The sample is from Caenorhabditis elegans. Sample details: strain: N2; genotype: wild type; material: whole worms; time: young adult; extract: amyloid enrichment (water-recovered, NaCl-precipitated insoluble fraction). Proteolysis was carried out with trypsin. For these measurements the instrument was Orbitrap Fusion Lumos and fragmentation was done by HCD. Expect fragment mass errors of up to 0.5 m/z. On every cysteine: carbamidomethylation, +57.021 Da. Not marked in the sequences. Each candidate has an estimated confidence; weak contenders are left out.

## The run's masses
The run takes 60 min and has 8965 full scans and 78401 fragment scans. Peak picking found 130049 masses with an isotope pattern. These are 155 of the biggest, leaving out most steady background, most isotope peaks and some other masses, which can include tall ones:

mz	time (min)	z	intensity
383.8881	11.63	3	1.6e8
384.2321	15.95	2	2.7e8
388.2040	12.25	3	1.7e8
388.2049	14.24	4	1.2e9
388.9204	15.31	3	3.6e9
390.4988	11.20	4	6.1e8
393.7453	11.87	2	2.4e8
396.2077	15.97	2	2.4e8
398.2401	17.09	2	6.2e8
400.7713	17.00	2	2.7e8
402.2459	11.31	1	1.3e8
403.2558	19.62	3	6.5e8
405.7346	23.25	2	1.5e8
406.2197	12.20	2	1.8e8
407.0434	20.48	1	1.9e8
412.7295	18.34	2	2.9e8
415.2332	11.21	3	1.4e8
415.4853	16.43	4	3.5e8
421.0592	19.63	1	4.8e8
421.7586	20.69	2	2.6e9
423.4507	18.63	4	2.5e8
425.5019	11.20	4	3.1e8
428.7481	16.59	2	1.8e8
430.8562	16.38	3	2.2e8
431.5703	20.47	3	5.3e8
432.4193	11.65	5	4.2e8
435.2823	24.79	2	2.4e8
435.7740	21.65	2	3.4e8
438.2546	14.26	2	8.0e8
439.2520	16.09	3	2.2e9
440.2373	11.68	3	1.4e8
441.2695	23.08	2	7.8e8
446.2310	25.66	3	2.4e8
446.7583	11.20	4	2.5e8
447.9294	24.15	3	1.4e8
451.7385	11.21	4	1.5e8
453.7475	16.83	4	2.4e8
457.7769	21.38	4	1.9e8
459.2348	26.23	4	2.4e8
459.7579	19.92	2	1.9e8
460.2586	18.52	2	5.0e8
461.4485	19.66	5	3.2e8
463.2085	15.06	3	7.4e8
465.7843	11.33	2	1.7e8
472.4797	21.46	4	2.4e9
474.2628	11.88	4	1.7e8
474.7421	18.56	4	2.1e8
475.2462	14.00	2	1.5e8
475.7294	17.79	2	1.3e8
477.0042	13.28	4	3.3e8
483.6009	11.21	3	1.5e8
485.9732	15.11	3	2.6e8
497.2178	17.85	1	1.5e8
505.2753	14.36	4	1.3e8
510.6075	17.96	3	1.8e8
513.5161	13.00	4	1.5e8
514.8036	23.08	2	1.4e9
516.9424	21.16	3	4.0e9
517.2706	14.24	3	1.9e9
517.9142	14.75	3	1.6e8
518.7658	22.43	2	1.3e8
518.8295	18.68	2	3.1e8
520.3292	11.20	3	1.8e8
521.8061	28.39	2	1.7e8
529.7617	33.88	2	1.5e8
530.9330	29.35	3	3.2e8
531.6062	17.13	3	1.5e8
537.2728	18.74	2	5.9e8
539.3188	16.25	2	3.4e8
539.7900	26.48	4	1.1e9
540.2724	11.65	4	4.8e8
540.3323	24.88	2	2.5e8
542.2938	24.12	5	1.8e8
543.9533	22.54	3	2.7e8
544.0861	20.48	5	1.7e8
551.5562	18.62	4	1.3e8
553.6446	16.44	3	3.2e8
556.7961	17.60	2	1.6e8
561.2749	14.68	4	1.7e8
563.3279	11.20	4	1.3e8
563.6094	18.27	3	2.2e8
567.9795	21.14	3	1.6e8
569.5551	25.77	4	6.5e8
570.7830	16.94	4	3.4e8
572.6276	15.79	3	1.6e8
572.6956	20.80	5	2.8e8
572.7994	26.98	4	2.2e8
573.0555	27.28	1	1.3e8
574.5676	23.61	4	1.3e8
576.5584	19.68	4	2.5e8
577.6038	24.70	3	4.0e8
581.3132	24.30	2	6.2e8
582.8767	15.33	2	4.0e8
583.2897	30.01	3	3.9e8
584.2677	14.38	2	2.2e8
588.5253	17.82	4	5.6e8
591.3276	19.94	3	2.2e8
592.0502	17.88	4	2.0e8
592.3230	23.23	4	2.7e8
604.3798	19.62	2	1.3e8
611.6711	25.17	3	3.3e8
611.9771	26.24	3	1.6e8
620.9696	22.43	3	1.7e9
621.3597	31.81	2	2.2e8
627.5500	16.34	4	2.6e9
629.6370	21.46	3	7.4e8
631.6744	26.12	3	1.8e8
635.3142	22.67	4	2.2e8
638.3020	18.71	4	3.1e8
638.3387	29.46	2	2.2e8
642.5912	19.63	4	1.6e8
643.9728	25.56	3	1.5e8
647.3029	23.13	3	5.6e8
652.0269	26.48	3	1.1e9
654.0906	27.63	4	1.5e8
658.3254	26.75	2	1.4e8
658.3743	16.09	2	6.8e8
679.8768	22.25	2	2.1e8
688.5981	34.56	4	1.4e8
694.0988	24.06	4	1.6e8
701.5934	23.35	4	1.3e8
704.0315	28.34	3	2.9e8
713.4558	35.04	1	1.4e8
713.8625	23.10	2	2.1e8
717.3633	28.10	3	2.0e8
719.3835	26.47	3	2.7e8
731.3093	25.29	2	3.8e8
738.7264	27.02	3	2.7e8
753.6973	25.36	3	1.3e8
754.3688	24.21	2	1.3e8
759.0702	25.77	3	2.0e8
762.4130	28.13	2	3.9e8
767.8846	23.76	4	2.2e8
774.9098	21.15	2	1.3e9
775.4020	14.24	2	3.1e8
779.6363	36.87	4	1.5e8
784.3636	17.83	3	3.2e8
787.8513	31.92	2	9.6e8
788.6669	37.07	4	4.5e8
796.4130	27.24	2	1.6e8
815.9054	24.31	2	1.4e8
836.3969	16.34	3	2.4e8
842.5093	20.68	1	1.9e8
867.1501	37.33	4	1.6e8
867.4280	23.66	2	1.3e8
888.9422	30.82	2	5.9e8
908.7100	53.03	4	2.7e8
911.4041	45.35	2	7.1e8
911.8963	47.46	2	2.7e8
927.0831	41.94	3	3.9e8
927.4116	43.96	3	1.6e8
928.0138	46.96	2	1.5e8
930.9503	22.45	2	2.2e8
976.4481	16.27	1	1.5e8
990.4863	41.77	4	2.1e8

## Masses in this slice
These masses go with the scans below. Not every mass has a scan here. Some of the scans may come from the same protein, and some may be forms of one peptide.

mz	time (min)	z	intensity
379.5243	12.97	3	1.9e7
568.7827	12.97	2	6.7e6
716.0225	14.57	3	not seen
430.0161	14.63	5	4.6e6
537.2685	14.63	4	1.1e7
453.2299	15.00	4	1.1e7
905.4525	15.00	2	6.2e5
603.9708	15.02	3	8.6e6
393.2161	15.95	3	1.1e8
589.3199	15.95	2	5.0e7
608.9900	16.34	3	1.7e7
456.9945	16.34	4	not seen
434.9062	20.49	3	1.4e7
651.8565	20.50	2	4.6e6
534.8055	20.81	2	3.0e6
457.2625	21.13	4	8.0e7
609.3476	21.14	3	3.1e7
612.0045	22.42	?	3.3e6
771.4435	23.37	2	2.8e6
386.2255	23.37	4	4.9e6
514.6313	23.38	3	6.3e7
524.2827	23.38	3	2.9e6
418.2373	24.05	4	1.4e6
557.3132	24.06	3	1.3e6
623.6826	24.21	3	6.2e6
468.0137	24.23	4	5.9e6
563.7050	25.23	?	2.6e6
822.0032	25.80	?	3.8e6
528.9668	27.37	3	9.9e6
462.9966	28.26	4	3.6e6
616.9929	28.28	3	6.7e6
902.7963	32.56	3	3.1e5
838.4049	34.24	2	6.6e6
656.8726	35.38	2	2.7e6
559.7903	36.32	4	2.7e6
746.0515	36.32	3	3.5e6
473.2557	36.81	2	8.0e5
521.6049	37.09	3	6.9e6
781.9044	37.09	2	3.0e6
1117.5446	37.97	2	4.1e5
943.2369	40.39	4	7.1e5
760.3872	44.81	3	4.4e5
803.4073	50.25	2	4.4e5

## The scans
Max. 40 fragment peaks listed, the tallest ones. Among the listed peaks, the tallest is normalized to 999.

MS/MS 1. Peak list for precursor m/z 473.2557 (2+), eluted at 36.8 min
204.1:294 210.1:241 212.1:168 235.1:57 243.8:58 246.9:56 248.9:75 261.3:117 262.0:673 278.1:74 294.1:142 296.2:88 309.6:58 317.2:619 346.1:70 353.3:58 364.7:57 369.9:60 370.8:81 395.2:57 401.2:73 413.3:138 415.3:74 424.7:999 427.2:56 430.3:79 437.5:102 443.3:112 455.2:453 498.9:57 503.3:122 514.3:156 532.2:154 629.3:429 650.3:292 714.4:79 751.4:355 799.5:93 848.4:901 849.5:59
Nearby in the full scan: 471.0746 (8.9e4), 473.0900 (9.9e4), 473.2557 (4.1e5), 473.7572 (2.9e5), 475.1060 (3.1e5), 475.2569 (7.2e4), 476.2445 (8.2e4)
Fragment ions: 204.1 [y(2) +GK], 317.2 [y(3) +L], 503.3 [y(5) +AD], 650.3 [y(6) +F], 751.4 [y(7) +T], 848.4 [y(8) +P], 424.7 [y(8)^2+], 296.2 [b(3) +PPT], 443.3 [b(4) +F], 514.3 [b(5) +A], 629.3 [b(6) +D], 799.5 [b(8) +LG], 278.1 [b(3)-18], 714.4 [a(7)], 849.5 [y(8) isotope]
Shortlist:
- PPTFADLGK - 0.99
From: Probable voltage-dependent anion-selective channel (vdac-1, Q21752)

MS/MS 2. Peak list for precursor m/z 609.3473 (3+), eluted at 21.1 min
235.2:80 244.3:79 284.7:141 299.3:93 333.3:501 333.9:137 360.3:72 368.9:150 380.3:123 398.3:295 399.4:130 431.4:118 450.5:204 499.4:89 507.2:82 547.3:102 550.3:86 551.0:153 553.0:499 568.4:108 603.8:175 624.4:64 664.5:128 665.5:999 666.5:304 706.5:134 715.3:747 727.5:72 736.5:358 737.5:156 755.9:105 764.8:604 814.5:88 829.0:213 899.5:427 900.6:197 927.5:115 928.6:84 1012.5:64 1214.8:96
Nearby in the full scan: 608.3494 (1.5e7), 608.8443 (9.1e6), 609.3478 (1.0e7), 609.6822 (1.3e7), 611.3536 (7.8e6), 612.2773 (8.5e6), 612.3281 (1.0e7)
Fragment ions: 360.3 [y(3) +GKR], 431.4 [y(4) +A], 568.4 [y(5) +H], 284.7 [y(5)^2+], 665.5 [y(6) +P], 333.3 [y(6)^2+], 736.5 [y(7) +A], 368.9 [y(7)^2+], 899.5 [y(8) +Y], 450.5 [y(8)^2+], 1012.5 [y(9) +L], 507.2 [y(9)^2+], 1214.8 [y(11) +DS], 664.5 [y(12)^2+ +L], 715.3 [y(13)^2+ +T], 764.8 [y(14)^2+ +V], 829.0 [y(15)^2+ +K], 553.0 [y(15)^3+], 299.3 [b(3) +GLK], 398.3 [b(4) +V], 499.4 [b(5) +T], 727.5 [b(7) +LD], 814.5 [b(8) +S], 927.5 [b(9) +L], 380.3 [b(4)-18], 550.3 [y(10)^2+ or y(5)-18], 603.8 [precursor-18^3+], 666.5 [y(6) isotope], 737.5 [y(7) isotope], 900.6 [y(8) isotope], 928.6 [b(9) isotope]
Shortlist:
- GLKVTLDSLYAPHAGKR - 0.99
From: Probable voltage-dependent anion-selective channel (vdac-1, Q21752)

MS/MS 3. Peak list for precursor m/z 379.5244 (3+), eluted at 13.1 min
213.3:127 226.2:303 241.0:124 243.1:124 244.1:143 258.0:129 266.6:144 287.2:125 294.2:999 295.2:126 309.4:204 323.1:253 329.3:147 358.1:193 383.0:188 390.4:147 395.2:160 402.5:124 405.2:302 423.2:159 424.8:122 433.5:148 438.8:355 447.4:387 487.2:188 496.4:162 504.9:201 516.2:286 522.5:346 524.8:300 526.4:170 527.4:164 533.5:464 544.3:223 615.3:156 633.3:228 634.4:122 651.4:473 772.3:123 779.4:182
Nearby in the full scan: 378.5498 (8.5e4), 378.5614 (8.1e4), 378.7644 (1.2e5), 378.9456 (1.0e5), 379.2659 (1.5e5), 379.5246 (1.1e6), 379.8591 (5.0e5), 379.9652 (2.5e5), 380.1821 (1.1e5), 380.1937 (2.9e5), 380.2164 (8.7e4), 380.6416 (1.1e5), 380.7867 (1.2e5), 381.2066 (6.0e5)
Fragment ions: 294.2 [y(2) +FK], 423.2 [y(3) +E], 522.5 [y(4) +V], 651.4 [y(5) +E], 779.4 [y(6) +K], 390.4 [y(6)^2+], 447.4 [y(7)^2+ +N], 504.9 [y(8)^2+ +D], 533.5 [y(9)^2+ +G], 244.1 [b(3) +AGD], 358.1 [b(4) +N], 615.3 [b(6) +KE], 405.2 [y(3)-18]
Shortlist:
- AGDNKEVEFK - 0.99
From: Probable voltage-dependent anion-selective channel (vdac-1, Q21752)

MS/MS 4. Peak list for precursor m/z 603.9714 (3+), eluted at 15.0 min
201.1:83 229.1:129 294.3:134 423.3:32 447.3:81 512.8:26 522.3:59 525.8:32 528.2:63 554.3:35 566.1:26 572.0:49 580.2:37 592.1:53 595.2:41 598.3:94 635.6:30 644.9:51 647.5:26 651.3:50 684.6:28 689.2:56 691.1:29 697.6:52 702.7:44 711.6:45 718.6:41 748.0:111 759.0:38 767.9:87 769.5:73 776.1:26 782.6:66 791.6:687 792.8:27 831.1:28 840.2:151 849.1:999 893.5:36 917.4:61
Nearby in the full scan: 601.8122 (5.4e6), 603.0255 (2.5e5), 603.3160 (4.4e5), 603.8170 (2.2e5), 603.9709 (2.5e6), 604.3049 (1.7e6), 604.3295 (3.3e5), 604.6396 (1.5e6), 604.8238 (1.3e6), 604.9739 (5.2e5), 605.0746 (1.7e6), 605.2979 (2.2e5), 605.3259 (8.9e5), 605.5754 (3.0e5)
Relative to scan 3, this peptide measures about 673.34 Da heavier. The peaks in common include that scan's y(2), y(3), y(4), y(5) and y(7)^2+. Shifted by that mass: scan 3's b(3) to 917.4 (b(9) here).
Fragment ions: 294.3 [y(2) +FK], 423.3 [y(3) +E], 522.3 [y(4) +V], 651.3 [y(5) +E], 893.5 [y(7) +NK], 447.3 [y(7)^2+], 748.0 [y(13)^2+], 791.6 [y(14)^2+ +S], 849.1 [y(15)^2+ +D], 229.1 [b(2) +ID], 917.4 [b(9)], 580.2 [b(11)^2+ +NK], 644.9 [b(12)^2+ +E], 759.0 [b(14)^2+ +VE], 201.1 [a(2)], 840.2 [y(15)-18^2+ or y(15)-17^2+], 598.3 [precursor-18^3+]
Shortlist:
- IDSTTRAGDNKEVEFK - 0.99
From: Probable voltage-dependent anion-selective channel (vdac-1, Q21752)

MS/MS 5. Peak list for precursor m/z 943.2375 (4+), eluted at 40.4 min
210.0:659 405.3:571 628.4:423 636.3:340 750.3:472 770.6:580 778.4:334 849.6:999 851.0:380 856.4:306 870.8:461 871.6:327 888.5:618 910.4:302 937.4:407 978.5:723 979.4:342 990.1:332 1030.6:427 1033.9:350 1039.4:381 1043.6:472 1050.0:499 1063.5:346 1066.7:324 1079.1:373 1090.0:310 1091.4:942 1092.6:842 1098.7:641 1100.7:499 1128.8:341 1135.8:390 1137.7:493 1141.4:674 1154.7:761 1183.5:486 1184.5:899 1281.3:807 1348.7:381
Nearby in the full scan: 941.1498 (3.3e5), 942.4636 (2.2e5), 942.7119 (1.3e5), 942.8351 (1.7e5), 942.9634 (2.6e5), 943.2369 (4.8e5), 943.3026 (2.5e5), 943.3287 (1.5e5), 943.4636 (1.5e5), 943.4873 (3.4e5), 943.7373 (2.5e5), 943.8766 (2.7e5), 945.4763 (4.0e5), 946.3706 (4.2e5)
Fragment ions: 636.3 [y(5)], 750.3 [y(6) +N], 849.6 [y(7) +V], 978.5 [y(8) +E], 1091.4 [y(9) +I], 1348.7 [y(12) +GTV], 405.3 [b(3) +YKI], 1033.9 [b(17)^2+], 1154.7 [b(19)^2+ +NQ], 979.4 [y(8) isotope]
Shortlist:
- YKIPQYGITLTEKWNTENQLGTVIEVNEQFGR via the M+1 peak - 0.90
From: Probable voltage-dependent anion-selective channel (vdac-1, Q21752)

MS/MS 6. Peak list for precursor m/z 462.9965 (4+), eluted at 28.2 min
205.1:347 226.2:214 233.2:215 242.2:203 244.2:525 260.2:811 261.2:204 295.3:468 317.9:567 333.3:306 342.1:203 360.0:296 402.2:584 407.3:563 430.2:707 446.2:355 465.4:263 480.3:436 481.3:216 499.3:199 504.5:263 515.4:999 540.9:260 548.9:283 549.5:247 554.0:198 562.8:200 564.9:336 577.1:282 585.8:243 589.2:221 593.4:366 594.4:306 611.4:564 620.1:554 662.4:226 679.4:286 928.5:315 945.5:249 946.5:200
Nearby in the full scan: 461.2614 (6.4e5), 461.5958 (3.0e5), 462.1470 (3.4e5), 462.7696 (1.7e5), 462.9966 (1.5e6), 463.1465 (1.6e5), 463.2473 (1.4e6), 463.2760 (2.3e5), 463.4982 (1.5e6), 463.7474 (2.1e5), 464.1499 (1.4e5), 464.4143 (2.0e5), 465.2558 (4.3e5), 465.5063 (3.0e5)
Fragment ions: 260.2 [y(2) +LK], 407.3 [y(3) +F], 611.4 [y(5) +FG], 945.5 [y(8) +GYN], 402.2 [b(4)], 515.4 [b(5) +L], 662.4 [b(6) +F], 562.8 [b(10)^2+], 620.1 [b(11)^2+ +N], 242.2 [y(2)-18], 593.4 [y(5)-18], 554.0 [b(10)-18^2+]
Shortlist:
- SAKDLFNKGYNFGFLK - 0.99
From: Probable voltage-dependent anion-selective channel (vdac-1, Q21752)

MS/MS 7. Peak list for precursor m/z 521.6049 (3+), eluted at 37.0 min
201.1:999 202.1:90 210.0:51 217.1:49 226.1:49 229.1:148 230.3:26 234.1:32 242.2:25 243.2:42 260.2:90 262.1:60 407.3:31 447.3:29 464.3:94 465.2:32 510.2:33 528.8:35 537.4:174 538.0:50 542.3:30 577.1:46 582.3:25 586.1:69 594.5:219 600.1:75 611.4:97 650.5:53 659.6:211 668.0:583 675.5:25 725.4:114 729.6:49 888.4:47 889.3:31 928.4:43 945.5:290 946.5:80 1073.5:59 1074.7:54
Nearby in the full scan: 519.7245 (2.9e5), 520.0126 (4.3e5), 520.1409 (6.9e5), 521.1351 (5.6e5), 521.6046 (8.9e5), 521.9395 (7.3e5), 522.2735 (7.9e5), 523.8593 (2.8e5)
Against scan 6, the neutral mass is about 286.16 Da lighter. Shared peaks include that scan's y(2), y(3), y(5) and y(8). Moved by the same mass: scan 6's b(5) to 229.1 (b(2) here).
Fragment ions: 260.2 [y(2) +LK], 407.3 [y(3) +F], 464.3 [y(4) +G], 611.4 [y(5) +F], 725.4 [y(6) +N], 888.4 [y(7) +Y], 945.5 [y(8) +G], 1073.5 [y(9) +K], 537.4 [y(9)^2+], 594.5 [y(10)^2+ +N], 668.0 [y(11)^2+ +F], 229.1 [b(2) +DL], 242.2 [y(2)-18], 243.2 [y(2)-17], 447.3 [y(4)-17], 659.6 [y(11)-17^2+], 201.1 [a(2)], 465.2 [y(4) isotope], 889.3 [y(7) isotope], 946.5 [y(8) isotope]
Shortlist:
- DLFNKGYNFGFLK - 0.99
From: Probable voltage-dependent anion-selective channel (vdac-1, Q21752)

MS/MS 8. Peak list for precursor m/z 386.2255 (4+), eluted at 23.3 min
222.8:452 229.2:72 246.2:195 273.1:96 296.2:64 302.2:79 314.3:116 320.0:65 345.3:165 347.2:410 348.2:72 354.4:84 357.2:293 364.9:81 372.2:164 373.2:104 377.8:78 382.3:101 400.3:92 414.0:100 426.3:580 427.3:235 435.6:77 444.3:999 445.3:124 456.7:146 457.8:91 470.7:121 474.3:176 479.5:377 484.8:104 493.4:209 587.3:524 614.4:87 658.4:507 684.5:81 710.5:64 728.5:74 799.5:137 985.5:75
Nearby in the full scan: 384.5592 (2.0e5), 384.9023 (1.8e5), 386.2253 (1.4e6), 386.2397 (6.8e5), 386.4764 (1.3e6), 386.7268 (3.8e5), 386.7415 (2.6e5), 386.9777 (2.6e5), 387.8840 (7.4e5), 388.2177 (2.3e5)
Fragment ions: 246.2 [y(2) +AR], 347.2 [y(3) +T], 444.3 [y(4) +P], 222.8 [y(4)^2+], 273.1 [b(3) +SGK], 372.2 [b(4) +V], 728.5 [b(7) +KLD], 364.9 [b(7)^2+], 985.5 [b(9) +WA], 493.4 [b(9)^2+], 684.5 [b(13)^2+], 229.2 [y(2)-17], 426.3 [y(4)-18], 710.5 [b(7)-18], 445.3 [y(4) isotope]
Shortlist:
- SGKVKLDWALPTAR - 0.99
From: Probable voltage-dependent anion-selective channel (vdac-1, Q21752)

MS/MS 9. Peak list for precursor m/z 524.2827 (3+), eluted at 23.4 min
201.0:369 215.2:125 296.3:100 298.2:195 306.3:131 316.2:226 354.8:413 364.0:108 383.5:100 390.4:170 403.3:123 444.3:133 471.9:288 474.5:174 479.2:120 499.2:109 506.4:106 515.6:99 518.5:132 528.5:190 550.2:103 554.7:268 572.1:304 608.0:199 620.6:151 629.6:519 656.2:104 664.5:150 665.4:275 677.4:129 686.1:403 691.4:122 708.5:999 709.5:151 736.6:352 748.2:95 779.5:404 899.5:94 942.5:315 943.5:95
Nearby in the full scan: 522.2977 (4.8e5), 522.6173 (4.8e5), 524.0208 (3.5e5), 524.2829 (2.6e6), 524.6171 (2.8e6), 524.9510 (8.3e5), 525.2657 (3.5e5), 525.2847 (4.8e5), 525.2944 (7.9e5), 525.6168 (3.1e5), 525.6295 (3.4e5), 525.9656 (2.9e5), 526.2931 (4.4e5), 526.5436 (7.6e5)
Fragment ions: 403.3 [y(3) +GK[Carbamyl]R], 474.5 [y(4) +A], 708.5 [y(6) +PH], 354.8 [y(6)^2+], 779.5 [y(7) +A], 390.4 [y(7)^2+], 942.5 [y(8) +Y], 528.5 [y(9)^2+ +L], 572.1 [y(10)^2+ +S], 686.1 [y(12)^2+ +LD], 736.6 [y(13)^2+ +T], 201.0 [b(2) +VT], 691.4 [y(6)-17], 296.3 [b(3)-18], 471.9 [y(8)^2+ or b(9)-18^2+], 629.6 [y(11)^2+ or b(6)], 518.5 [precursor-18^3+], 709.5 [y(6) isotope], 943.5 [y(8) isotope]
Shortlist:
- VTLDSLYAPHAGK[Carbamyl]R - 0.70
From: Probable voltage-dependent anion-selective channel (vdac-1, Q21752), if the peptide is right

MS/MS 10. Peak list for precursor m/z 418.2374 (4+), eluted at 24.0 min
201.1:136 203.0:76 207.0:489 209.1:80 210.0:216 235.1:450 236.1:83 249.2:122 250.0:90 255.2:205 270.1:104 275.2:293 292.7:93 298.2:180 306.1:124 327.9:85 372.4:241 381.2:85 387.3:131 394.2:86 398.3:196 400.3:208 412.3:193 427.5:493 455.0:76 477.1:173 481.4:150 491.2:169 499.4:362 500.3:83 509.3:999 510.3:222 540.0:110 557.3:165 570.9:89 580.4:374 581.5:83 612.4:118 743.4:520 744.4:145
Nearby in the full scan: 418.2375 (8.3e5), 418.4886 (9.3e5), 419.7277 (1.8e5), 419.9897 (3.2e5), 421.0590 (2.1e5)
Relative to scan 2, the neutral mass is about 156.10 Da lighter. The peaks in common include that scan's b(4) and b(5). Moved by the same mass, divided by the ion's charge: scan 2's y(4) to 275.2 (y(3) here), y(5) to 412.3 (y(4) here), y(6) to 509.3 (y(5) here), y(6)^2+ to 255.2 (y(5)^2+ here), y(7) to 580.4 (y(6) here).
Fragment ions: 275.2 [y(3) +AGK], 412.3 [y(4) +H], 509.3 [y(5) +P], 255.2 [y(5)^2+], 580.4 [y(6) +A], 743.4 [y(7) +Y], 372.4 [y(7)^2+], 398.3 [b(4)], 499.4 [b(5) +T], 612.4 [b(6) +L], 394.2 [y(4)-18], 481.4 [b(5)-18], 500.3 [b(5) isotope], 510.3 [y(5) isotope], 744.4 [y(7) isotope]
Shortlist:
- GLKVTLDSLYAPHAGK - 0.99
From: Probable voltage-dependent anion-selective channel (vdac-1, Q21752)

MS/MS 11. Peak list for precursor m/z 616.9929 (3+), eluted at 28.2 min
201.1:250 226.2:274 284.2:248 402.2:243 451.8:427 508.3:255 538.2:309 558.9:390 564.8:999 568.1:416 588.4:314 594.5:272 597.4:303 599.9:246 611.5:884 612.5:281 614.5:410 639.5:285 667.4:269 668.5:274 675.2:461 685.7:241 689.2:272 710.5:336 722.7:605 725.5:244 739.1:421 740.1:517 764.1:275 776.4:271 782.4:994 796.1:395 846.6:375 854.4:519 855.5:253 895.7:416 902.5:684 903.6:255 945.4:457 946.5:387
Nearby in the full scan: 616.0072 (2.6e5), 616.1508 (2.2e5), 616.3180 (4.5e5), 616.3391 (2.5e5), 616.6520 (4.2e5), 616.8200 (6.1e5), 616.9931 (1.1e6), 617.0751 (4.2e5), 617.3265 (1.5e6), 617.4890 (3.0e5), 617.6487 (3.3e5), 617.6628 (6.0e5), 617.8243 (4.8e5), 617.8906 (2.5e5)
Against scan 7, this peptide measures about 286.16 Da heavier. Shared peaks include that scan's y(6), y(8) and y(10)^2+.
Fragment ions: 725.5 [y(6)], 945.4 [y(8) +GY], 594.5 [y(10)^2+ +NK], 402.2 [b(4)], 776.4 [b(7) +LFN]
Shortlist:
- SAKDLFNKGYNFGFLK - 0.90
From: Probable voltage-dependent anion-selective channel (vdac-1, Q21752)

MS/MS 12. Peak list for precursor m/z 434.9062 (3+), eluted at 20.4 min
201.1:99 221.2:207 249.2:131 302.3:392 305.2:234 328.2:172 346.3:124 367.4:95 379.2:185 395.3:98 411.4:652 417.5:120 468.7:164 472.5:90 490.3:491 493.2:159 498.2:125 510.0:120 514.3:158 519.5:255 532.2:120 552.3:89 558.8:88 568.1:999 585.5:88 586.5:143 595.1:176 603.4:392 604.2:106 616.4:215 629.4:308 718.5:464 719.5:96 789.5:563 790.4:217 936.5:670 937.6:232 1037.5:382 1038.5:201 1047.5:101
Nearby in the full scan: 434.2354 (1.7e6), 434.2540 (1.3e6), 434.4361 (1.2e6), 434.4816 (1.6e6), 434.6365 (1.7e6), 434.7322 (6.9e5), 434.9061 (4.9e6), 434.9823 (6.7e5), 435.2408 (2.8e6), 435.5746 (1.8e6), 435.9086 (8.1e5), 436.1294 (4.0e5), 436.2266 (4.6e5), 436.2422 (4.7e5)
Fragment ions: 305.2 [y(3) +SAK], 490.3 [y(5) +GK], 603.4 [y(6) +L], 302.3 [y(6)^2+], 718.5 [y(7) +D], 789.5 [y(8) +A], 395.3 [y(8)^2+], 936.5 [y(9) +F], 468.7 [y(9)^2+], 1037.5 [y(10) +T], 519.5 [y(10)^2+], 568.1 [y(11)^2+ +P], 379.2 [y(11)^3+], 616.4 [y(12)^2+ +P], 411.4 [y(12)^3+], 367.4 [b(4)], 514.3 [b(5) +F], 604.2 [y(6) isotope], 719.5 [y(7) isotope], 790.4 [y(8) isotope], 937.6 [y(9) isotope], 1038.5 [y(10) isotope]
Shortlist:
- APPTFADLGKSAK - 0.99
From: Probable voltage-dependent anion-selective channel (vdac-1, Q21752)

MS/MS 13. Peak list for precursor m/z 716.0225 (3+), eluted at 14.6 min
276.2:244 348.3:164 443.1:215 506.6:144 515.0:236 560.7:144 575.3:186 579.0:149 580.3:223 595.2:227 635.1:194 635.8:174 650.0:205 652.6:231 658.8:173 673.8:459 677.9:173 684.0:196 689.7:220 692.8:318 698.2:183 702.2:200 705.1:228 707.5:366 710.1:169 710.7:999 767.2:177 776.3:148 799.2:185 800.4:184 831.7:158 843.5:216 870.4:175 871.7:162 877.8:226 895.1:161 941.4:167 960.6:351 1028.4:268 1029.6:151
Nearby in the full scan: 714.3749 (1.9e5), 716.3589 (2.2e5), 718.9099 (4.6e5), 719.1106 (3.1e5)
Fragment ions: 348.3 [y(4)], 575.3 [y(6) +NI], 799.2 [y(8) +SH], 870.4 [y(9) +A], 941.4 [y(10) +A], 1028.4 [y(11) +S], 515.0 [y(11)^2+], 579.0 [y(12)^2+ +K], 652.6 [y(13)^2+ +F], 895.1 [y(17)^2+], 635.1 [y(18)^3+ +N], 692.8 [y(20)^3+ +GD], 843.5 [b(16)^2+ or b(8)], 710.1 [precursor-18^3+], 1029.6 [y(11) isotope]
Shortlist:
- AGDNKEVEFKSAASHNIGSGK - 0.90
From: Probable voltage-dependent anion-selective channel (vdac-1, Q21752)

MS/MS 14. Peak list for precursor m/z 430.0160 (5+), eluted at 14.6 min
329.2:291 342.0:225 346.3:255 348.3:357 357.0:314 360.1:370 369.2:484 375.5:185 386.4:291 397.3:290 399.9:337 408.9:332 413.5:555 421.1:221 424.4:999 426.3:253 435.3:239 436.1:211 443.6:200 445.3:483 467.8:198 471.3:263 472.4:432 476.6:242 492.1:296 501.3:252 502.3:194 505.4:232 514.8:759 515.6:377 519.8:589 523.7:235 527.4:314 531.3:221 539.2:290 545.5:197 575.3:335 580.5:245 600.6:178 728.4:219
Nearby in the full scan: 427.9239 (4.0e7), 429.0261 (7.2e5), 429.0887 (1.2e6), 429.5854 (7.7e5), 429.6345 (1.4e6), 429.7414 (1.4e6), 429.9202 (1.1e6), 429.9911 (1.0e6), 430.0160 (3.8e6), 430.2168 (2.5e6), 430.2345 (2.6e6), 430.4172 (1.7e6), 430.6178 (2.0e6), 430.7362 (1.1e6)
Same neutral mass as scan 13, in a different charge state and at about the same time. The peaks in common include that scan's y(4), y(6) and y(11)^2+.
Fragment ions: 348.3 [y(4)], 575.3 [y(6) +NI], 471.3 [y(10)^2+], 514.8 [y(11)^2+ +S]
Shortlist:
- AGDNKEVEFKSAASHNIGSGK - 0.90
From: Probable voltage-dependent anion-selective channel (vdac-1, Q21752)

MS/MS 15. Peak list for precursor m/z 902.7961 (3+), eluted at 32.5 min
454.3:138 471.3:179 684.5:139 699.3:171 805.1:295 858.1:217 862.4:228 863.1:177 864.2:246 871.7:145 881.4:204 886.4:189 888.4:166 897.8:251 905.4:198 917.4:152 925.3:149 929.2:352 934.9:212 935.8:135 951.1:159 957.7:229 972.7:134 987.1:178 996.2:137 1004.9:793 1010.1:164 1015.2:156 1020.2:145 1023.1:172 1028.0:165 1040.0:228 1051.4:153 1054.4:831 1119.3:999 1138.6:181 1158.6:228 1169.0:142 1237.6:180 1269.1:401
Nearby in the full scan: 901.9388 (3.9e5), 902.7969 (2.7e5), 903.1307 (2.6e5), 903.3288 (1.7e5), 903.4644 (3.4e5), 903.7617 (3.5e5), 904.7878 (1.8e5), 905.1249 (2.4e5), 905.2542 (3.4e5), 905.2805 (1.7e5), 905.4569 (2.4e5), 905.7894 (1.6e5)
Fragment ions: 1138.6 [y(12)], 1237.6 [y(13) +V], 1004.9 [y(20)^2+], 1054.4 [y(21)^2+ +V], 1269.1 [y(25)^2+], 471.3 [b(5)], 699.3 [b(7) +EV], 454.3 [b(5)-17]
Shortlist:
- VASNVEVGTQLGWKVGGN[Deamidated]GADYALATK - 0.70
From: Probable voltage-dependent anion-selective channel (vdac-1, Q21752), if the peptide is right

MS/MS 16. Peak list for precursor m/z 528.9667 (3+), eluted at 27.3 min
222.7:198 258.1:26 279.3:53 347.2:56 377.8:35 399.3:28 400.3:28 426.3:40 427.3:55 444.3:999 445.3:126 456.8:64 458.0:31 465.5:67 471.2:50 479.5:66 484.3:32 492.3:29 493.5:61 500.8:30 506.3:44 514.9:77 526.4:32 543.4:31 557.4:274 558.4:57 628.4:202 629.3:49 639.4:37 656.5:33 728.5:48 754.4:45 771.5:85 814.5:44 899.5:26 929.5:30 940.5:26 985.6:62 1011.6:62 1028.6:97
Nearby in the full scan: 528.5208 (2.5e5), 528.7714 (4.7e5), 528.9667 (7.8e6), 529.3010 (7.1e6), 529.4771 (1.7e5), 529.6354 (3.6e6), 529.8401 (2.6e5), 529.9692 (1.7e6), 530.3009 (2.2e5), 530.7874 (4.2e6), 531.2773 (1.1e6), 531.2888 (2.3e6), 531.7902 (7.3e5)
Relative to scan 8, this peptide measures about 43.01 Da heavier. Recurring here: scan 8's y(3), y(4) and y(4)^2+. Moved by the same mass, divided by the ion's charge: scan 8's b(7) to 771.5, b(9) to 1028.6, b(9)^2+ to 514.9.
Fragment ions: 347.2 [y(3) +TAR], 444.3 [y(4) +P], 222.7 [y(4)^2+], 557.4 [y(5) +L], 279.3 [y(5)^2+], 628.4 [y(6) +A], 814.5 [y(7) +W], 929.5 [y(8) +D], 465.5 [y(8)^2+], 543.4 [b(5)], 656.5 [b(6) +L], 771.5 [b(7) +D], 479.5 [b(8)^2+ +W], 1028.6 [b(9) +A], 514.9 [b(9)^2+], 426.3 [y(4)-18], 427.3 [y(4)-17], 526.4 [b(5)-17], 639.4 [b(6)-17], 754.4 [b(7)-17], 940.5 [b(8)-17], 1011.6 [b(9)-17], 445.3 [y(4) isotope], 558.4 [y(5) isotope], 629.3 [y(6) isotope]
Shortlist:
- SGKVK[Carbamyl]LDWALPTAR - 0.60
- SGK[Carbamyl]VKLDWALPTAR - 0.30
Positional isomers that this scan does not fully resolve.
From: Probable voltage-dependent anion-selective channel (vdac-1, Q21752)

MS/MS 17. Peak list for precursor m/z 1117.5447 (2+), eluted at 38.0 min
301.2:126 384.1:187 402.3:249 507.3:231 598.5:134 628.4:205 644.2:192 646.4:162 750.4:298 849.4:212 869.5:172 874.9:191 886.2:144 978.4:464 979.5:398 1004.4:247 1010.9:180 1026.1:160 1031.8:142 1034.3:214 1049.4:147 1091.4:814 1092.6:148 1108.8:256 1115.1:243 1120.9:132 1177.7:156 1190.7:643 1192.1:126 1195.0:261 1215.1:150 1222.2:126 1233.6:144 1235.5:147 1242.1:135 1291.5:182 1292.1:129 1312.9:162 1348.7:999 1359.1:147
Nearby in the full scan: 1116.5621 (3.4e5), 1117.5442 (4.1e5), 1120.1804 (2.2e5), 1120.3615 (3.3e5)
Fragment ions: 507.3 [y(4)], 750.4 [y(6) +NE], 849.4 [y(7) +V], 978.4 [y(8) +E], 1091.4 [y(9) +I], 1190.7 [y(10) +V], 1291.5 [y(11) +T], 646.4 [y(11)^2+], 1348.7 [y(12) +G], 301.2 [b(2) +WN], 402.3 [b(3) +T], 886.2 [b(7)], 384.1 [b(3)-18], 628.4 [b(5)-17], 869.5 [b(7)-17], 1108.8 [precursor-18^2+]
Shortlist:
- WNTENQLGTVIEVNEQFGR - 0.99
From: Probable voltage-dependent anion-selective channel (vdac-1, Q21752)

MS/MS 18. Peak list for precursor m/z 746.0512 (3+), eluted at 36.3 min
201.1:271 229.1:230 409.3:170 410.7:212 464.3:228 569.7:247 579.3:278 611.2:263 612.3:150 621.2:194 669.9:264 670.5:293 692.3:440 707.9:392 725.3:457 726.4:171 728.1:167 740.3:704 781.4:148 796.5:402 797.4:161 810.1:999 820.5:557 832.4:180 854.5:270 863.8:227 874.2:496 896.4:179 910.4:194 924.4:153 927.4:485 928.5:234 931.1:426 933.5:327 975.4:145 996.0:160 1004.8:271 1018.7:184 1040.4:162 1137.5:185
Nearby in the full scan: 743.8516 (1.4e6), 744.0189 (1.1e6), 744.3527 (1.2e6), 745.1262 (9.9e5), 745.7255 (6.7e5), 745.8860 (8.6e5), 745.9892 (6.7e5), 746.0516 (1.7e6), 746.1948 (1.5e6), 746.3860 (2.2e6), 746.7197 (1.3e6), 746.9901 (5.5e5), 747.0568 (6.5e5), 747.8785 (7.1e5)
Relative to scan 7, the neutral mass is about 673.34 Da heavier. The peaks in common include that scan's b(2). Moved by the same mass, divided by the ion's charge: scan 7's y(2) to 933.5 (y(8) here), y(4) to 1137.5 (y(10) here), y(9)^2+ to 874.2 (y(15)^2+ here), y(10)^2+ to 931.1 (y(16)^2+ here), y(11)^2+ to 1004.8 (y(17)^2+ here).
Fragment ions: 464.3 [y(4)], 579.3 [y(5) +D], 692.3 [y(6) +I], 820.5 [y(7) +K], 933.5 [y(8) +L], 1137.5 [y(10) +GF], 781.4 [y(13)^2+ +YNF], 810.1 [y(14)^2+ +G], 874.2 [y(15)^2+ +K], 931.1 [y(16)^2+ +N], 1004.8 [y(17)^2+ +F], 707.9 [y(18)^3+ +L], 229.1 [b(2) +DL], 201.1 [a(2)], 924.4 [a(8)], 410.7 [y(7)^2+ or b(7)-18^2+], 569.7 [y(10)^2+ or b(10)-18^2+], 740.3 [precursor-18^3+]
Shortlist:
- DLFNKGYNFGFLKIDSTTR - 0.99
From: Probable voltage-dependent anion-selective channel (vdac-1, Q21752)

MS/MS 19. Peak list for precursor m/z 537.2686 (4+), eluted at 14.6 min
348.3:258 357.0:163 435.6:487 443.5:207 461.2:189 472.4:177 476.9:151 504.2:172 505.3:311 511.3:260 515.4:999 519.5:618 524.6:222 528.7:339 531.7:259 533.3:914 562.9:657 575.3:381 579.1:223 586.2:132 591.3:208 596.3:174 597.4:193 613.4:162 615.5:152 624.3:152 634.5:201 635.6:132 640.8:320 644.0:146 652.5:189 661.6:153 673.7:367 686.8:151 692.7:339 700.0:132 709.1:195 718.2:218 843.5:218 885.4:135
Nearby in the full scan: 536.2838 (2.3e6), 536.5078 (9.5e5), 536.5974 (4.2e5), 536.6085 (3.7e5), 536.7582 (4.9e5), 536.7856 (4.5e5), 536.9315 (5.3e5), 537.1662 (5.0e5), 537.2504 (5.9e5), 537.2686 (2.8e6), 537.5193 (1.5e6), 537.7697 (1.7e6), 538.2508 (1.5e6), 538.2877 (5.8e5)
The same neutral mass as scan 13, in a different charge state and at about the same time. Recurring here: that scan's y(4), y(6), y(12)^2+, y(13)^2+ and y(20)^3+.
Fragment ions: 348.3 [y(4)], 461.2 [y(5) +I], 575.3 [y(6) +N], 357.0 [y(7)^2+ +H], 579.1 [y(12)^2+], 652.5 [y(13)^2+ +F], 435.6 [y(13)^3+], 673.7 [y(19)^3+], 692.7 [y(20)^3+ +G], 718.2 [b(14)^2+], 562.9 [b(16)^3+ +HN], 843.5 [b(8) or b(16)^2+]
Shortlist:
- AGDNKEVEFKSAASHNIGSGK - 0.99
From: Probable voltage-dependent anion-selective channel (vdac-1, Q21752)

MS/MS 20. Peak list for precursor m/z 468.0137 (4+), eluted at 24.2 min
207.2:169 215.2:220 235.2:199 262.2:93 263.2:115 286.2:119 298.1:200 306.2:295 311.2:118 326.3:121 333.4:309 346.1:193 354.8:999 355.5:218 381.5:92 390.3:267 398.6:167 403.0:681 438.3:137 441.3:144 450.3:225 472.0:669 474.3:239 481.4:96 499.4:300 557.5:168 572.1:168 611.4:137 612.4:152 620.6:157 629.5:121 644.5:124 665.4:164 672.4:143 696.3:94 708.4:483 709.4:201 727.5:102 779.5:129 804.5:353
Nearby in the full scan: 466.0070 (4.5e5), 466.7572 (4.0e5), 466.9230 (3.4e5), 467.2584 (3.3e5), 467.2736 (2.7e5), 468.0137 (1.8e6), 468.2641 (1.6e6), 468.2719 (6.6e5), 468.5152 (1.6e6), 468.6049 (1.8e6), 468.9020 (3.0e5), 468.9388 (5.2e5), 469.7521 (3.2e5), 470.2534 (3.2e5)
Against scan 2, this peptide measures about 43.01 Da heavier. Shared peaks include that scan's b(5) and b(7). Shifted by that mass, divided by the ion's charge: that scan's y(3) to 403.0, y(4) to 474.3, y(5) to 611.4, y(6) to 708.4, y(6)^2+ to 354.8.
Fragment ions: 346.1 [y(2) +K[Carbamyl]R], 403.0 [y(3) +G], 474.3 [y(4) +A], 611.4 [y(5) +H], 708.4 [y(6) +P], 354.8 [y(6)^2+], 779.5 [y(7) +A], 390.3 [y(7)^2+], 472.0 [y(8)^2+ +Y], 572.1 [y(10)^2+ +SL], 629.5 [y(11)^2+ +D], 499.4 [b(5)], 612.4 [b(6) +L], 727.5 [b(7) +D], 481.4 [b(5)-18]
Shortlist:
- GLKVTLDSLYAPHAGK[Carbamyl]R - 0.85
From: Probable voltage-dependent anion-selective channel (vdac-1, Q21752)

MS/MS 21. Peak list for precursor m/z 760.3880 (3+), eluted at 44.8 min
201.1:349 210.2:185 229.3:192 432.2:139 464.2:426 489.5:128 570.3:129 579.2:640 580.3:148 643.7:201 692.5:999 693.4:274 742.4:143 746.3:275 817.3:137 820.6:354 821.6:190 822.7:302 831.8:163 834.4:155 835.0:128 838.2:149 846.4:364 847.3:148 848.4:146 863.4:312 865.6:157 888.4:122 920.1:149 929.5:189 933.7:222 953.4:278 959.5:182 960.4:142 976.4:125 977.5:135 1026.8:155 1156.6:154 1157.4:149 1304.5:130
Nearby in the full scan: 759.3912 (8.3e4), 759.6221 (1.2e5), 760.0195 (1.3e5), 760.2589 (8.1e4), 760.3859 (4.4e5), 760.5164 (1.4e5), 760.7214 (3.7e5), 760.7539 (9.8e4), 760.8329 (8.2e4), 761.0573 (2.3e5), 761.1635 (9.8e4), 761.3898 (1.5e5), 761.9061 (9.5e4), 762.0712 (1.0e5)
Relative to scan 18, this peptide measures about 43.01 Da heavier. The peaks in common include that scan's b(2), y(4), y(5) and y(6). Moved by the same mass, divided by the ion's charge: scan 18's y(7) to 863.4, y(8) to 976.4, y(14)^2+ to 831.8.
Fragment ions: 464.2 [y(4)], 579.2 [y(5) +D], 692.5 [y(6) +I], 863.4 [y(7) +K[Carbamyl]], 432.2 [y(7)^2+], 976.4 [y(8) +L], 831.8 [y(14)^2+], 229.3 [b(2) +DL], 838.2 [b(7)], 1156.6 [b(10) +NFG], 846.4 [y(7)-17], 959.5 [y(8)-17], 822.7 [y(14)-18^2+], 201.1 [a(2)], 580.3 [y(5) isotope], 693.4 [y(6) isotope], 847.3 [y(7)-17 isotope], 960.4 [y(8)-17 isotope]
Shortlist:
- DLFNKGYNFGFLK[Carbamyl]IDSTTR - 0.90
From: Probable voltage-dependent anion-selective channel (vdac-1, Q21752)

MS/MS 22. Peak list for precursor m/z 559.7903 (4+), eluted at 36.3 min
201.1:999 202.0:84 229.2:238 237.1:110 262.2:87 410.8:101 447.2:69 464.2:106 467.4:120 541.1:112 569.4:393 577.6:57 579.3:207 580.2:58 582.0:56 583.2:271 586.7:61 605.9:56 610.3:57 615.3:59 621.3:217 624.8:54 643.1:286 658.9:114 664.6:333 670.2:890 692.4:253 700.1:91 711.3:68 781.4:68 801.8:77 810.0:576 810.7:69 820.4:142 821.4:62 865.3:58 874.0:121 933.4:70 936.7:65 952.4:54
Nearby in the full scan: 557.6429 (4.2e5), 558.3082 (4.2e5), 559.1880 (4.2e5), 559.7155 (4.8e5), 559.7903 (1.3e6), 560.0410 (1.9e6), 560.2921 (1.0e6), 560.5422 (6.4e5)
Same neutral mass as scan 18, at another charge and at about the same time. The peaks in common include that scan's y(4), y(5), y(6), y(7), y(8), y(13)^2+, y(14)^2+ and y(15)^2+.
Fragment ions: 464.2 [y(4)], 579.3 [y(5) +D], 692.4 [y(6) +I], 820.4 [y(7) +K], 933.4 [y(8) +L], 467.4 [y(8)^2+], 569.4 [y(10)^2+ +GF], 643.1 [y(11)^2+ +F], 781.4 [y(13)^2+ +YN], 810.0 [y(14)^2+ +G], 874.0 [y(15)^2+ +K], 583.2 [y(15)^3+], 670.2 [y(17)^3+ +FN], 229.2 [b(2) +DL], 952.4 [b(8)], 447.2 [y(4)-17], 201.1 [a(2)], 410.8 [y(7)^2+ or b(7)-18^2+], 541.1 [y(9)^2+ or b(9)-18^2+], 700.1 [y(12)^2+ or b(12)-18^2+], 580.2 [y(5) isotope]
Shortlist:
- DLFNKGYNFGFLKIDSTTR - 0.99
From: Probable voltage-dependent anion-selective channel (vdac-1, Q21752)

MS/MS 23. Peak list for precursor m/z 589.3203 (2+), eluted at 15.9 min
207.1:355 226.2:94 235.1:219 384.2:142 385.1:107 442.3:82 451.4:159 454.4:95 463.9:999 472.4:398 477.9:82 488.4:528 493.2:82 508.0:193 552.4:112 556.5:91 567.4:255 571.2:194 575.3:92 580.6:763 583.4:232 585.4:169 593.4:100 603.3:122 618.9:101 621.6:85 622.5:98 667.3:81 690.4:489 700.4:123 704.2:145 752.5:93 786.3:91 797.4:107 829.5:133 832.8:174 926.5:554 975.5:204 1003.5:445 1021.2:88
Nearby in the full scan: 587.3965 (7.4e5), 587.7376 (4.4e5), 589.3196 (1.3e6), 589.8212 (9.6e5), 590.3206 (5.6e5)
Fragment ions: 488.4 [y(4)], 603.3 [y(5) +D], 472.4 [y(8)^2+ +PSR], 508.0 [y(9)^2+ +A], 235.1 [b(2) +YA], 575.3 [b(5) +PSR], 690.4 [b(6) +D], 1003.5 [b(9) +LTV], 585.4 [y(5)-18], 829.5 [y(7)-17], 207.1 [a(2)], 975.5 [a(9)], 580.6 [precursor-18^2+]
Shortlist:
- YAPSRDLTVR - 0.90
From: Probable voltage-dependent anion-selective channel (vdac-1, Q21752)

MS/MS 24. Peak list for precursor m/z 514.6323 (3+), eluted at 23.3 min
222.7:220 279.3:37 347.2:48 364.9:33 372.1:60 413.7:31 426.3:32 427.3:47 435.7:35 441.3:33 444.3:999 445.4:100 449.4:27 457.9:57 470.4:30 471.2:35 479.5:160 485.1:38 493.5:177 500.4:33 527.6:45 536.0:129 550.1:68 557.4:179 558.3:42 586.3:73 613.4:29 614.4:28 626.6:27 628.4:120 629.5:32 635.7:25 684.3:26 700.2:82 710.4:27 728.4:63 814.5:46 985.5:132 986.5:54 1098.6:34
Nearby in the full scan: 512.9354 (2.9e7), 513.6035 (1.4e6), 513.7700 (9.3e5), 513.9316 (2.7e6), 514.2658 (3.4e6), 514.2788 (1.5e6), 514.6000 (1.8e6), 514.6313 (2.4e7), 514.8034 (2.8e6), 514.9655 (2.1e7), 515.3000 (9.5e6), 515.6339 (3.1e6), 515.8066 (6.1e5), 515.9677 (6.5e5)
The same neutral mass as scan 8, at another charge and at about the same time. Recurring here: scan 8's b(7), b(7)^2+, b(9), b(9)^2+, b(13)^2+, y(3), y(4) and y(4)^2+.
Fragment ions: 347.2 [y(3) +TAR], 444.3 [y(4) +P], 222.7 [y(4)^2+], 557.4 [y(5) +L], 279.3 [y(5)^2+], 628.4 [y(6) +A], 814.5 [y(7) +W], 372.1 [b(4)], 500.4 [b(5) +K], 613.4 [b(6) +L], 728.4 [b(7) +D], 364.9 [b(7)^2+], 457.9 [b(8)^2+ +W], 985.5 [b(9) +A], 493.5 [b(9)^2+], 1098.6 [b(10) +L], 684.3 [b(13)^2+ +PTA], 426.3 [y(4)-18], 427.3 [y(4)-17], 710.4 [b(7)-18], 445.4 [y(4) isotope], 558.3 [y(5) isotope], 629.5 [y(6) isotope], 986.5 [b(9) isotope]
Shortlist:
- SGKVKLDWALPTAR - 0.99
From: Probable voltage-dependent anion-selective channel (vdac-1, Q21752)

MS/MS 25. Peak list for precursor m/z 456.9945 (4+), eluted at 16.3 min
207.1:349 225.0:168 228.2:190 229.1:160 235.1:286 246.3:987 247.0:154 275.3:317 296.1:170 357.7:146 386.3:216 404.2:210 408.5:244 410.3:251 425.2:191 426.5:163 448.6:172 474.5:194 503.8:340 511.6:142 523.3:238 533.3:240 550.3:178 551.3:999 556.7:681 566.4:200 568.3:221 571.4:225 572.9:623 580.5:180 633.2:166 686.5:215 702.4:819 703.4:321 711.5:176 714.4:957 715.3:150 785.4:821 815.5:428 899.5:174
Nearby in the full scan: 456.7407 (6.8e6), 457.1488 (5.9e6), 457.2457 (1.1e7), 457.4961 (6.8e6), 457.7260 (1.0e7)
Fragment ions: 246.3 [y(2) +VK], 474.5 [y(4) +LD], 702.4 [y(7) +GGN], 815.5 [y(8) +L], 408.5 [y(8)^2+], 572.9 [y(12)^2+], 686.5 [y(14)^2+ +NI], 503.8 [y(15)^3+ +H], 556.7 [y(17)^3+ +AS], 568.3 [b(6)], 550.3 [b(6)-18], 404.2 [b(9)-18^2+], 703.4 [y(7) isotope]
Shortlist:
- SAASHNIGSGKLGGNLDVK - 0.99
From: Probable voltage-dependent anion-selective channel (vdac-1, Q21752)

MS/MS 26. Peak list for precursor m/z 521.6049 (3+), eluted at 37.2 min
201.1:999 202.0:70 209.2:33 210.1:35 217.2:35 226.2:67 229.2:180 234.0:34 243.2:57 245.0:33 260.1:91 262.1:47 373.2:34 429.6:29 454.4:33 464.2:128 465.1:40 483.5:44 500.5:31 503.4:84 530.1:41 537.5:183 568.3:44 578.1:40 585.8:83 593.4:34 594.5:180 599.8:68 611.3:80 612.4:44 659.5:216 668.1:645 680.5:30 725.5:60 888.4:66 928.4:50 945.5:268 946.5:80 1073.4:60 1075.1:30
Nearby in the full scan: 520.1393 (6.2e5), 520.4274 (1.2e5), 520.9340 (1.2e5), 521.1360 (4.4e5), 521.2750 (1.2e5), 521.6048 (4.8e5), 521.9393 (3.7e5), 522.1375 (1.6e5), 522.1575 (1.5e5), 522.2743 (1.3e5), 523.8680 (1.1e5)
The same precursor as scan 7 and at about the same time. Shared peaks include that scan's y(5), y(6), y(7), y(8), y(9), y(9)^2+, y(10)^2+ and y(11)^2+.
Fragment ions: 260.1 [y(2) +LK], 464.2 [y(4) +GF], 611.3 [y(5) +F], 725.5 [y(6) +N], 888.4 [y(7) +Y], 945.5 [y(8) +G], 1073.4 [y(9) +K], 537.5 [y(9)^2+], 594.5 [y(10)^2+ +N], 668.1 [y(11)^2+ +F], 229.2 [b(2) +DL], 243.2 [y(2)-17], 593.4 [y(5)-18], 928.4 [y(8)-17], 659.5 [y(11)-17^2+], 201.1 [a(2)], 585.8 [y(10)-17^2+ or y(10)-18^2+], 465.1 [y(4) isotope], 946.5 [y(8) isotope]
Shortlist:
- DLFNKGYNFGFLK - 0.99
From: Probable voltage-dependent anion-selective channel (vdac-1, Q21752)

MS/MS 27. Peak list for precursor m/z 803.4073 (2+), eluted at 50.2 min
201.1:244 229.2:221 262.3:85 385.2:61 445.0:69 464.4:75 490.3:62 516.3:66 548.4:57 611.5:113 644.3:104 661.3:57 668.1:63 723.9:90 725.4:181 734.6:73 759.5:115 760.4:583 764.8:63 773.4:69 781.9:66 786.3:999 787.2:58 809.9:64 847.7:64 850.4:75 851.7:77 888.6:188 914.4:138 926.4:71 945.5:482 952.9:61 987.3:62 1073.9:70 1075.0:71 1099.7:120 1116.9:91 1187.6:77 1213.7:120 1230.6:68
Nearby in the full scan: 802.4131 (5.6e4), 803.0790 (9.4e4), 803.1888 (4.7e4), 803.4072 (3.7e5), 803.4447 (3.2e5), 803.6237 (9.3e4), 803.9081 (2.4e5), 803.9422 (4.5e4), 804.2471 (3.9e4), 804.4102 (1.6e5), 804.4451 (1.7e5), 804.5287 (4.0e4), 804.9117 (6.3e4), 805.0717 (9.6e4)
Against scan 7, this peptide measures about 43.01 Da heavier. The peaks in common include scan 7's b(2), y(4), y(5), y(6), y(7) and y(8). Moved by the same mass: scan 7's y(9) to 1116.9.
Fragment ions: 464.4 [y(4)], 611.5 [y(5) +F], 725.4 [y(6) +N], 888.6 [y(7) +Y], 445.0 [y(7)^2+], 945.5 [y(8) +G], 1116.9 [y(9) +K[Carbamyl]], 229.2 [b(2) +DL], 490.3 [b(4) +FN], 661.3 [b(5) +K[Carbamyl]], 1099.7 [y(9)-17], 1213.7 [y(10)-17], 644.3 [b(5)-17], 201.1 [a(2)]
Shortlist:
- DLFNK[Carbamyl]GYNFGFLK - 0.90
From: Probable voltage-dependent anion-selective channel (vdac-1, Q21752)

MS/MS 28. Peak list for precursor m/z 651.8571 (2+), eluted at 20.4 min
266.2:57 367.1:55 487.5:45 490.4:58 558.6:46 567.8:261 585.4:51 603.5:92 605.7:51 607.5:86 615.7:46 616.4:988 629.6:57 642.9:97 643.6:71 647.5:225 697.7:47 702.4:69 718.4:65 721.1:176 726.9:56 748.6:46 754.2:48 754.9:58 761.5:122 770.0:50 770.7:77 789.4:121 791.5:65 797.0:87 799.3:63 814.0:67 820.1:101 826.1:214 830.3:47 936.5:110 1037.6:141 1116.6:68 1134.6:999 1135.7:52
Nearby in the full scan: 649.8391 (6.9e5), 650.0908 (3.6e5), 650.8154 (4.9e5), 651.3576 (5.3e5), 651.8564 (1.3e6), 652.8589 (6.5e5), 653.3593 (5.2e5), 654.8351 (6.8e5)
Same neutral mass as scan 12, at another charge and at about the same time. The peaks in common include scan 12's y(5), y(6), y(7), y(8), y(9), y(10), y(11)^2+ and y(12)^2+.
Fragment ions: 490.4 [y(5)], 603.5 [y(6) +L], 718.4 [y(7) +D], 789.4 [y(8) +A], 936.5 [y(9) +F], 1037.6 [y(10) +T], 1134.6 [y(11) +P], 567.8 [y(11)^2+], 616.4 [y(12)^2+ +P], 266.2 [b(3) +APP], 367.1 [b(4) +T], 1116.6 [y(11)-18], 607.5 [y(12)-18^2+], 642.9 [precursor-18^2+], 1135.7 [y(11) isotope]
Shortlist:
- APPTFADLGKSAK - 0.99
From: Probable voltage-dependent anion-selective channel (vdac-1, Q21752)

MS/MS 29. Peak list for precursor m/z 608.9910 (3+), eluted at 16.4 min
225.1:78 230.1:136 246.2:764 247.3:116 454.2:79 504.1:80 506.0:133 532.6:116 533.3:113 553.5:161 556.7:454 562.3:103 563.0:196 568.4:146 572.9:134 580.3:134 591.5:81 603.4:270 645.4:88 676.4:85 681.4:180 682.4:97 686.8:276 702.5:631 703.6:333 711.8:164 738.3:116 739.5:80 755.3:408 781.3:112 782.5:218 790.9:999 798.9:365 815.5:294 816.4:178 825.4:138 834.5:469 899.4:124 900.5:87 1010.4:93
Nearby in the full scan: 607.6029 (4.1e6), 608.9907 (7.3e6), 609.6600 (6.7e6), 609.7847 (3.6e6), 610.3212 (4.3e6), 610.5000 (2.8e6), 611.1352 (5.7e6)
Same neutral mass as scan 25, at another charge and at about the same time. Shared peaks include scan 25's b(6), y(2), y(7), y(8), y(12)^2+, y(14)^2+ and y(17)^3+.
Fragment ions: 246.2 [y(2) +VK], 645.4 [y(6)], 702.5 [y(7) +G], 815.5 [y(8) +L], 572.9 [y(12)^2+], 686.8 [y(14)^2+ +NI], 755.3 [y(15)^2+ +H], 798.9 [y(16)^2+ +S], 556.7 [y(17)^3+ +A], 580.3 [y(18)^3+ +A], 230.1 [b(3) +SAA], 454.2 [b(5) +SH], 568.4 [b(6) +N], 681.4 [b(7) +I], 738.3 [b(8) +G], 825.4 [b(9) +S], 1010.4 [b(11) +GK], 506.0 [b(11)^2+], 562.3 [b(12)^2+ +L], 676.4 [b(15)^2+ +GGN], 553.5 [b(12)-18^2+], 603.4 [precursor-18^3+], 682.4 [b(7) isotope], 703.6 [y(7) isotope], 816.4 [y(8) isotope]
Shortlist:
- SAASHNIGSGKLGGNLDVK - 0.99
From: Probable voltage-dependent anion-selective channel (vdac-1, Q21752)

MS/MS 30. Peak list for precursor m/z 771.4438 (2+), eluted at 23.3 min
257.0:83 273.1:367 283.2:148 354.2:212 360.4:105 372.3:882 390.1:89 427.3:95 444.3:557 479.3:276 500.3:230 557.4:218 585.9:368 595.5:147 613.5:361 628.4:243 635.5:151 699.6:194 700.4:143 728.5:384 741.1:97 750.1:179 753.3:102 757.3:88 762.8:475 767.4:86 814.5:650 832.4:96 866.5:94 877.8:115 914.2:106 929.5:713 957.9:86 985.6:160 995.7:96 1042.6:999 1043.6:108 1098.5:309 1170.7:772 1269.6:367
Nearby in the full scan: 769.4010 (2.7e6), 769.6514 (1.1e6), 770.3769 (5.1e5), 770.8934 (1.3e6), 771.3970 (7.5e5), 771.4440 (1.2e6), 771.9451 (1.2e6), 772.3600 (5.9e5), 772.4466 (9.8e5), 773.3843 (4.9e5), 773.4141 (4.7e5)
Same neutral mass as scan 8, at another charge and at about the same time. Shared peaks include that scan's b(3), b(4), b(7), b(9) and y(4).
Fragment ions: 444.3 [y(4)], 557.4 [y(5) +L], 628.4 [y(6) +A], 814.5 [y(7) +W], 929.5 [y(8) +D], 1042.6 [y(9) +L], 1170.7 [y(10) +K], 585.9 [y(10)^2+], 1269.6 [y(11) +V], 635.5 [y(11)^2+], 699.6 [y(12)^2+ +K], 273.1 [b(3) +SGK], 372.3 [b(4) +V], 500.3 [b(5) +K], 613.5 [b(6) +L], 728.5 [b(7) +D], 985.6 [b(9) +WA], 1098.5 [b(10) +L], 427.3 [y(4)-17], 354.2 [b(4)-18], 595.5 [b(6)-18], 762.8 [precursor-18^2+], 1043.6 [y(9) isotope]
Shortlist:
- SGKVKLDWALPTAR - 0.99
From: Probable voltage-dependent anion-selective channel (vdac-1, Q21752)

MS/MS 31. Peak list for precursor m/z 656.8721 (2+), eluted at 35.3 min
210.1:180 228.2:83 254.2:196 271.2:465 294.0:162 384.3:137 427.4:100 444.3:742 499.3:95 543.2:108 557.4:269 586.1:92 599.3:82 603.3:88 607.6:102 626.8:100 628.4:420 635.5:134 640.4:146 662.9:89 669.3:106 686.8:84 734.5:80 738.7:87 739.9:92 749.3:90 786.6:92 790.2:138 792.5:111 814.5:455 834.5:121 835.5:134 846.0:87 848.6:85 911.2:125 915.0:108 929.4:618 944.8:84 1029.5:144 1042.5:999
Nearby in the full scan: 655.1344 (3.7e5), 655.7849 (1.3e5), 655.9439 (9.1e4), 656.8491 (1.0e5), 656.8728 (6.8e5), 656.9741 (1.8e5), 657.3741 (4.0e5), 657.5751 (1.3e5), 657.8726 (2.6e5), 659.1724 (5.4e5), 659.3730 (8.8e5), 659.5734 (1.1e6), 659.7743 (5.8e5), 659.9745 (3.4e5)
Relative to scan 30, this peptide measures about 229.14 Da lighter. Shared peaks include that scan's y(4), y(5), y(6), y(7), y(8) and y(9). Moved by the same mass: that scan's b(5) to 271.2 (b(2) here), b(6) to 384.3 (b(3) here), b(7) to 499.3 (b(4) here).
Fragment ions: 444.3 [y(4)], 557.4 [y(5) +L], 628.4 [y(6) +A], 814.5 [y(7) +W], 929.4 [y(8) +D], 1042.5 [y(9) +L], 607.6 [y(10)^2+ +K[Carbamyl]], 271.2 [b(2) +VK[Carbamyl]], 384.3 [b(3) +L], 499.3 [b(4) +D], 228.2 [y(2)-18], 254.2 [b(2)-17]
Shortlist:
- VK[Carbamyl]LDWALPTAR - 0.90
From: Probable voltage-dependent anion-selective channel (vdac-1, Q21752)

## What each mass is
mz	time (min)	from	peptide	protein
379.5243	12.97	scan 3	AGDNKEVEFK	vdac-1
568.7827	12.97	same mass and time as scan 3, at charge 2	AGDNKEVEFK	vdac-1
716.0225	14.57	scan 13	AGDNKEVEFKSAASHNIGSGK	vdac-1
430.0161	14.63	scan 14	AGDNKEVEFKSAASHNIGSGK	vdac-1
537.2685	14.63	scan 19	AGDNKEVEFKSAASHNIGSGK	vdac-1
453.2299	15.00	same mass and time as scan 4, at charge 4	IDSTTRAGDNKEVEFK	vdac-1
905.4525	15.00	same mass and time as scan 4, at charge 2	IDSTTRAGDNKEVEFK	vdac-1
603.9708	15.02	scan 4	IDSTTRAGDNKEVEFK	vdac-1
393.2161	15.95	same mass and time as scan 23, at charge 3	YAPSRDLTVR	vdac-1
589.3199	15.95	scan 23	YAPSRDLTVR	vdac-1
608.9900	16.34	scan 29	SAASHNIGSGKLGGNLDVK	vdac-1
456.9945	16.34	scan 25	SAASHNIGSGKLGGNLDVK	vdac-1
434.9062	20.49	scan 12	APPTFADLGKSAK	vdac-1
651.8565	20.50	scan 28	APPTFADLGKSAK	vdac-1
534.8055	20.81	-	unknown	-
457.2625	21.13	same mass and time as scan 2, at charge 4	GLKVTLDSLYAPHAGKR	vdac-1
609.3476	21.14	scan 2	GLKVTLDSLYAPHAGKR	vdac-1
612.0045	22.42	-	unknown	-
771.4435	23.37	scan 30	SGKVKLDWALPTAR	vdac-1
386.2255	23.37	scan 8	SGKVKLDWALPTAR	vdac-1
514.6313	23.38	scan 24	SGKVKLDWALPTAR	vdac-1
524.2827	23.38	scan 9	VTLDSLYAPHAGK[Carbamyl]R (uncertain)	vdac-1, if the peptide is right
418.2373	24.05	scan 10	GLKVTLDSLYAPHAGK	vdac-1
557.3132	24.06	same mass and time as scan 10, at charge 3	GLKVTLDSLYAPHAGK	vdac-1
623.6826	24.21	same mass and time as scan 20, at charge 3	GLKVTLDSLYAPHAGK[Carbamyl]R	vdac-1
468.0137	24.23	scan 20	GLKVTLDSLYAPHAGK[Carbamyl]R	vdac-1
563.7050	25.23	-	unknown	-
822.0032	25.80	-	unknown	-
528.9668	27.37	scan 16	SGKVK[Carbamyl]LDWALPTAR (site uncertain)	vdac-1
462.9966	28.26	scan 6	SAKDLFNKGYNFGFLK	vdac-1
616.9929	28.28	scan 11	SAKDLFNKGYNFGFLK	vdac-1
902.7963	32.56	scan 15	VASNVEVGTQLGWKVGGN[Deamidated]GADYALATK (uncertain)	vdac-1, if the peptide is right
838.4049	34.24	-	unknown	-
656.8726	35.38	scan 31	VK[Carbamyl]LDWALPTAR	vdac-1
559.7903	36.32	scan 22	DLFNKGYNFGFLKIDSTTR	vdac-1
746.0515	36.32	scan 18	DLFNKGYNFGFLKIDSTTR	vdac-1
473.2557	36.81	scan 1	PPTFADLGK	vdac-1
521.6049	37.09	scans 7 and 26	DLFNKGYNFGFLK	vdac-1
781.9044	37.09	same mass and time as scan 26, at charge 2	DLFNKGYNFGFLK	vdac-1
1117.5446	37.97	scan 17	WNTENQLGTVIEVNEQFGR	vdac-1
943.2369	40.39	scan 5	YKIPQYGITLTEKWNTENQLGTVIEVNEQFGR via the M+1 peak	vdac-1
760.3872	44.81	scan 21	DLFNKGYNFGFLK[Carbamyl]IDSTTR	vdac-1
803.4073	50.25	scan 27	DLFNK[Carbamyl]GYNFGFLK	vdac-1

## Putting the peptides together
- Scans 1, 2, 3, 4, 5, 6, 7, 8, 10, 11, 12, 13, 14, 16, 17, 18, 19, 20, 21, 22, 23, 24, 25, 26, 27, 28, 29, 30 and 31: 16 peptides of Probable voltage-dependent anion-selective channel (vdac-1, Q21752). These scans cover residues 2-125 and 225-234 of its 283 residues. Scans 9 and 15 may belong here too.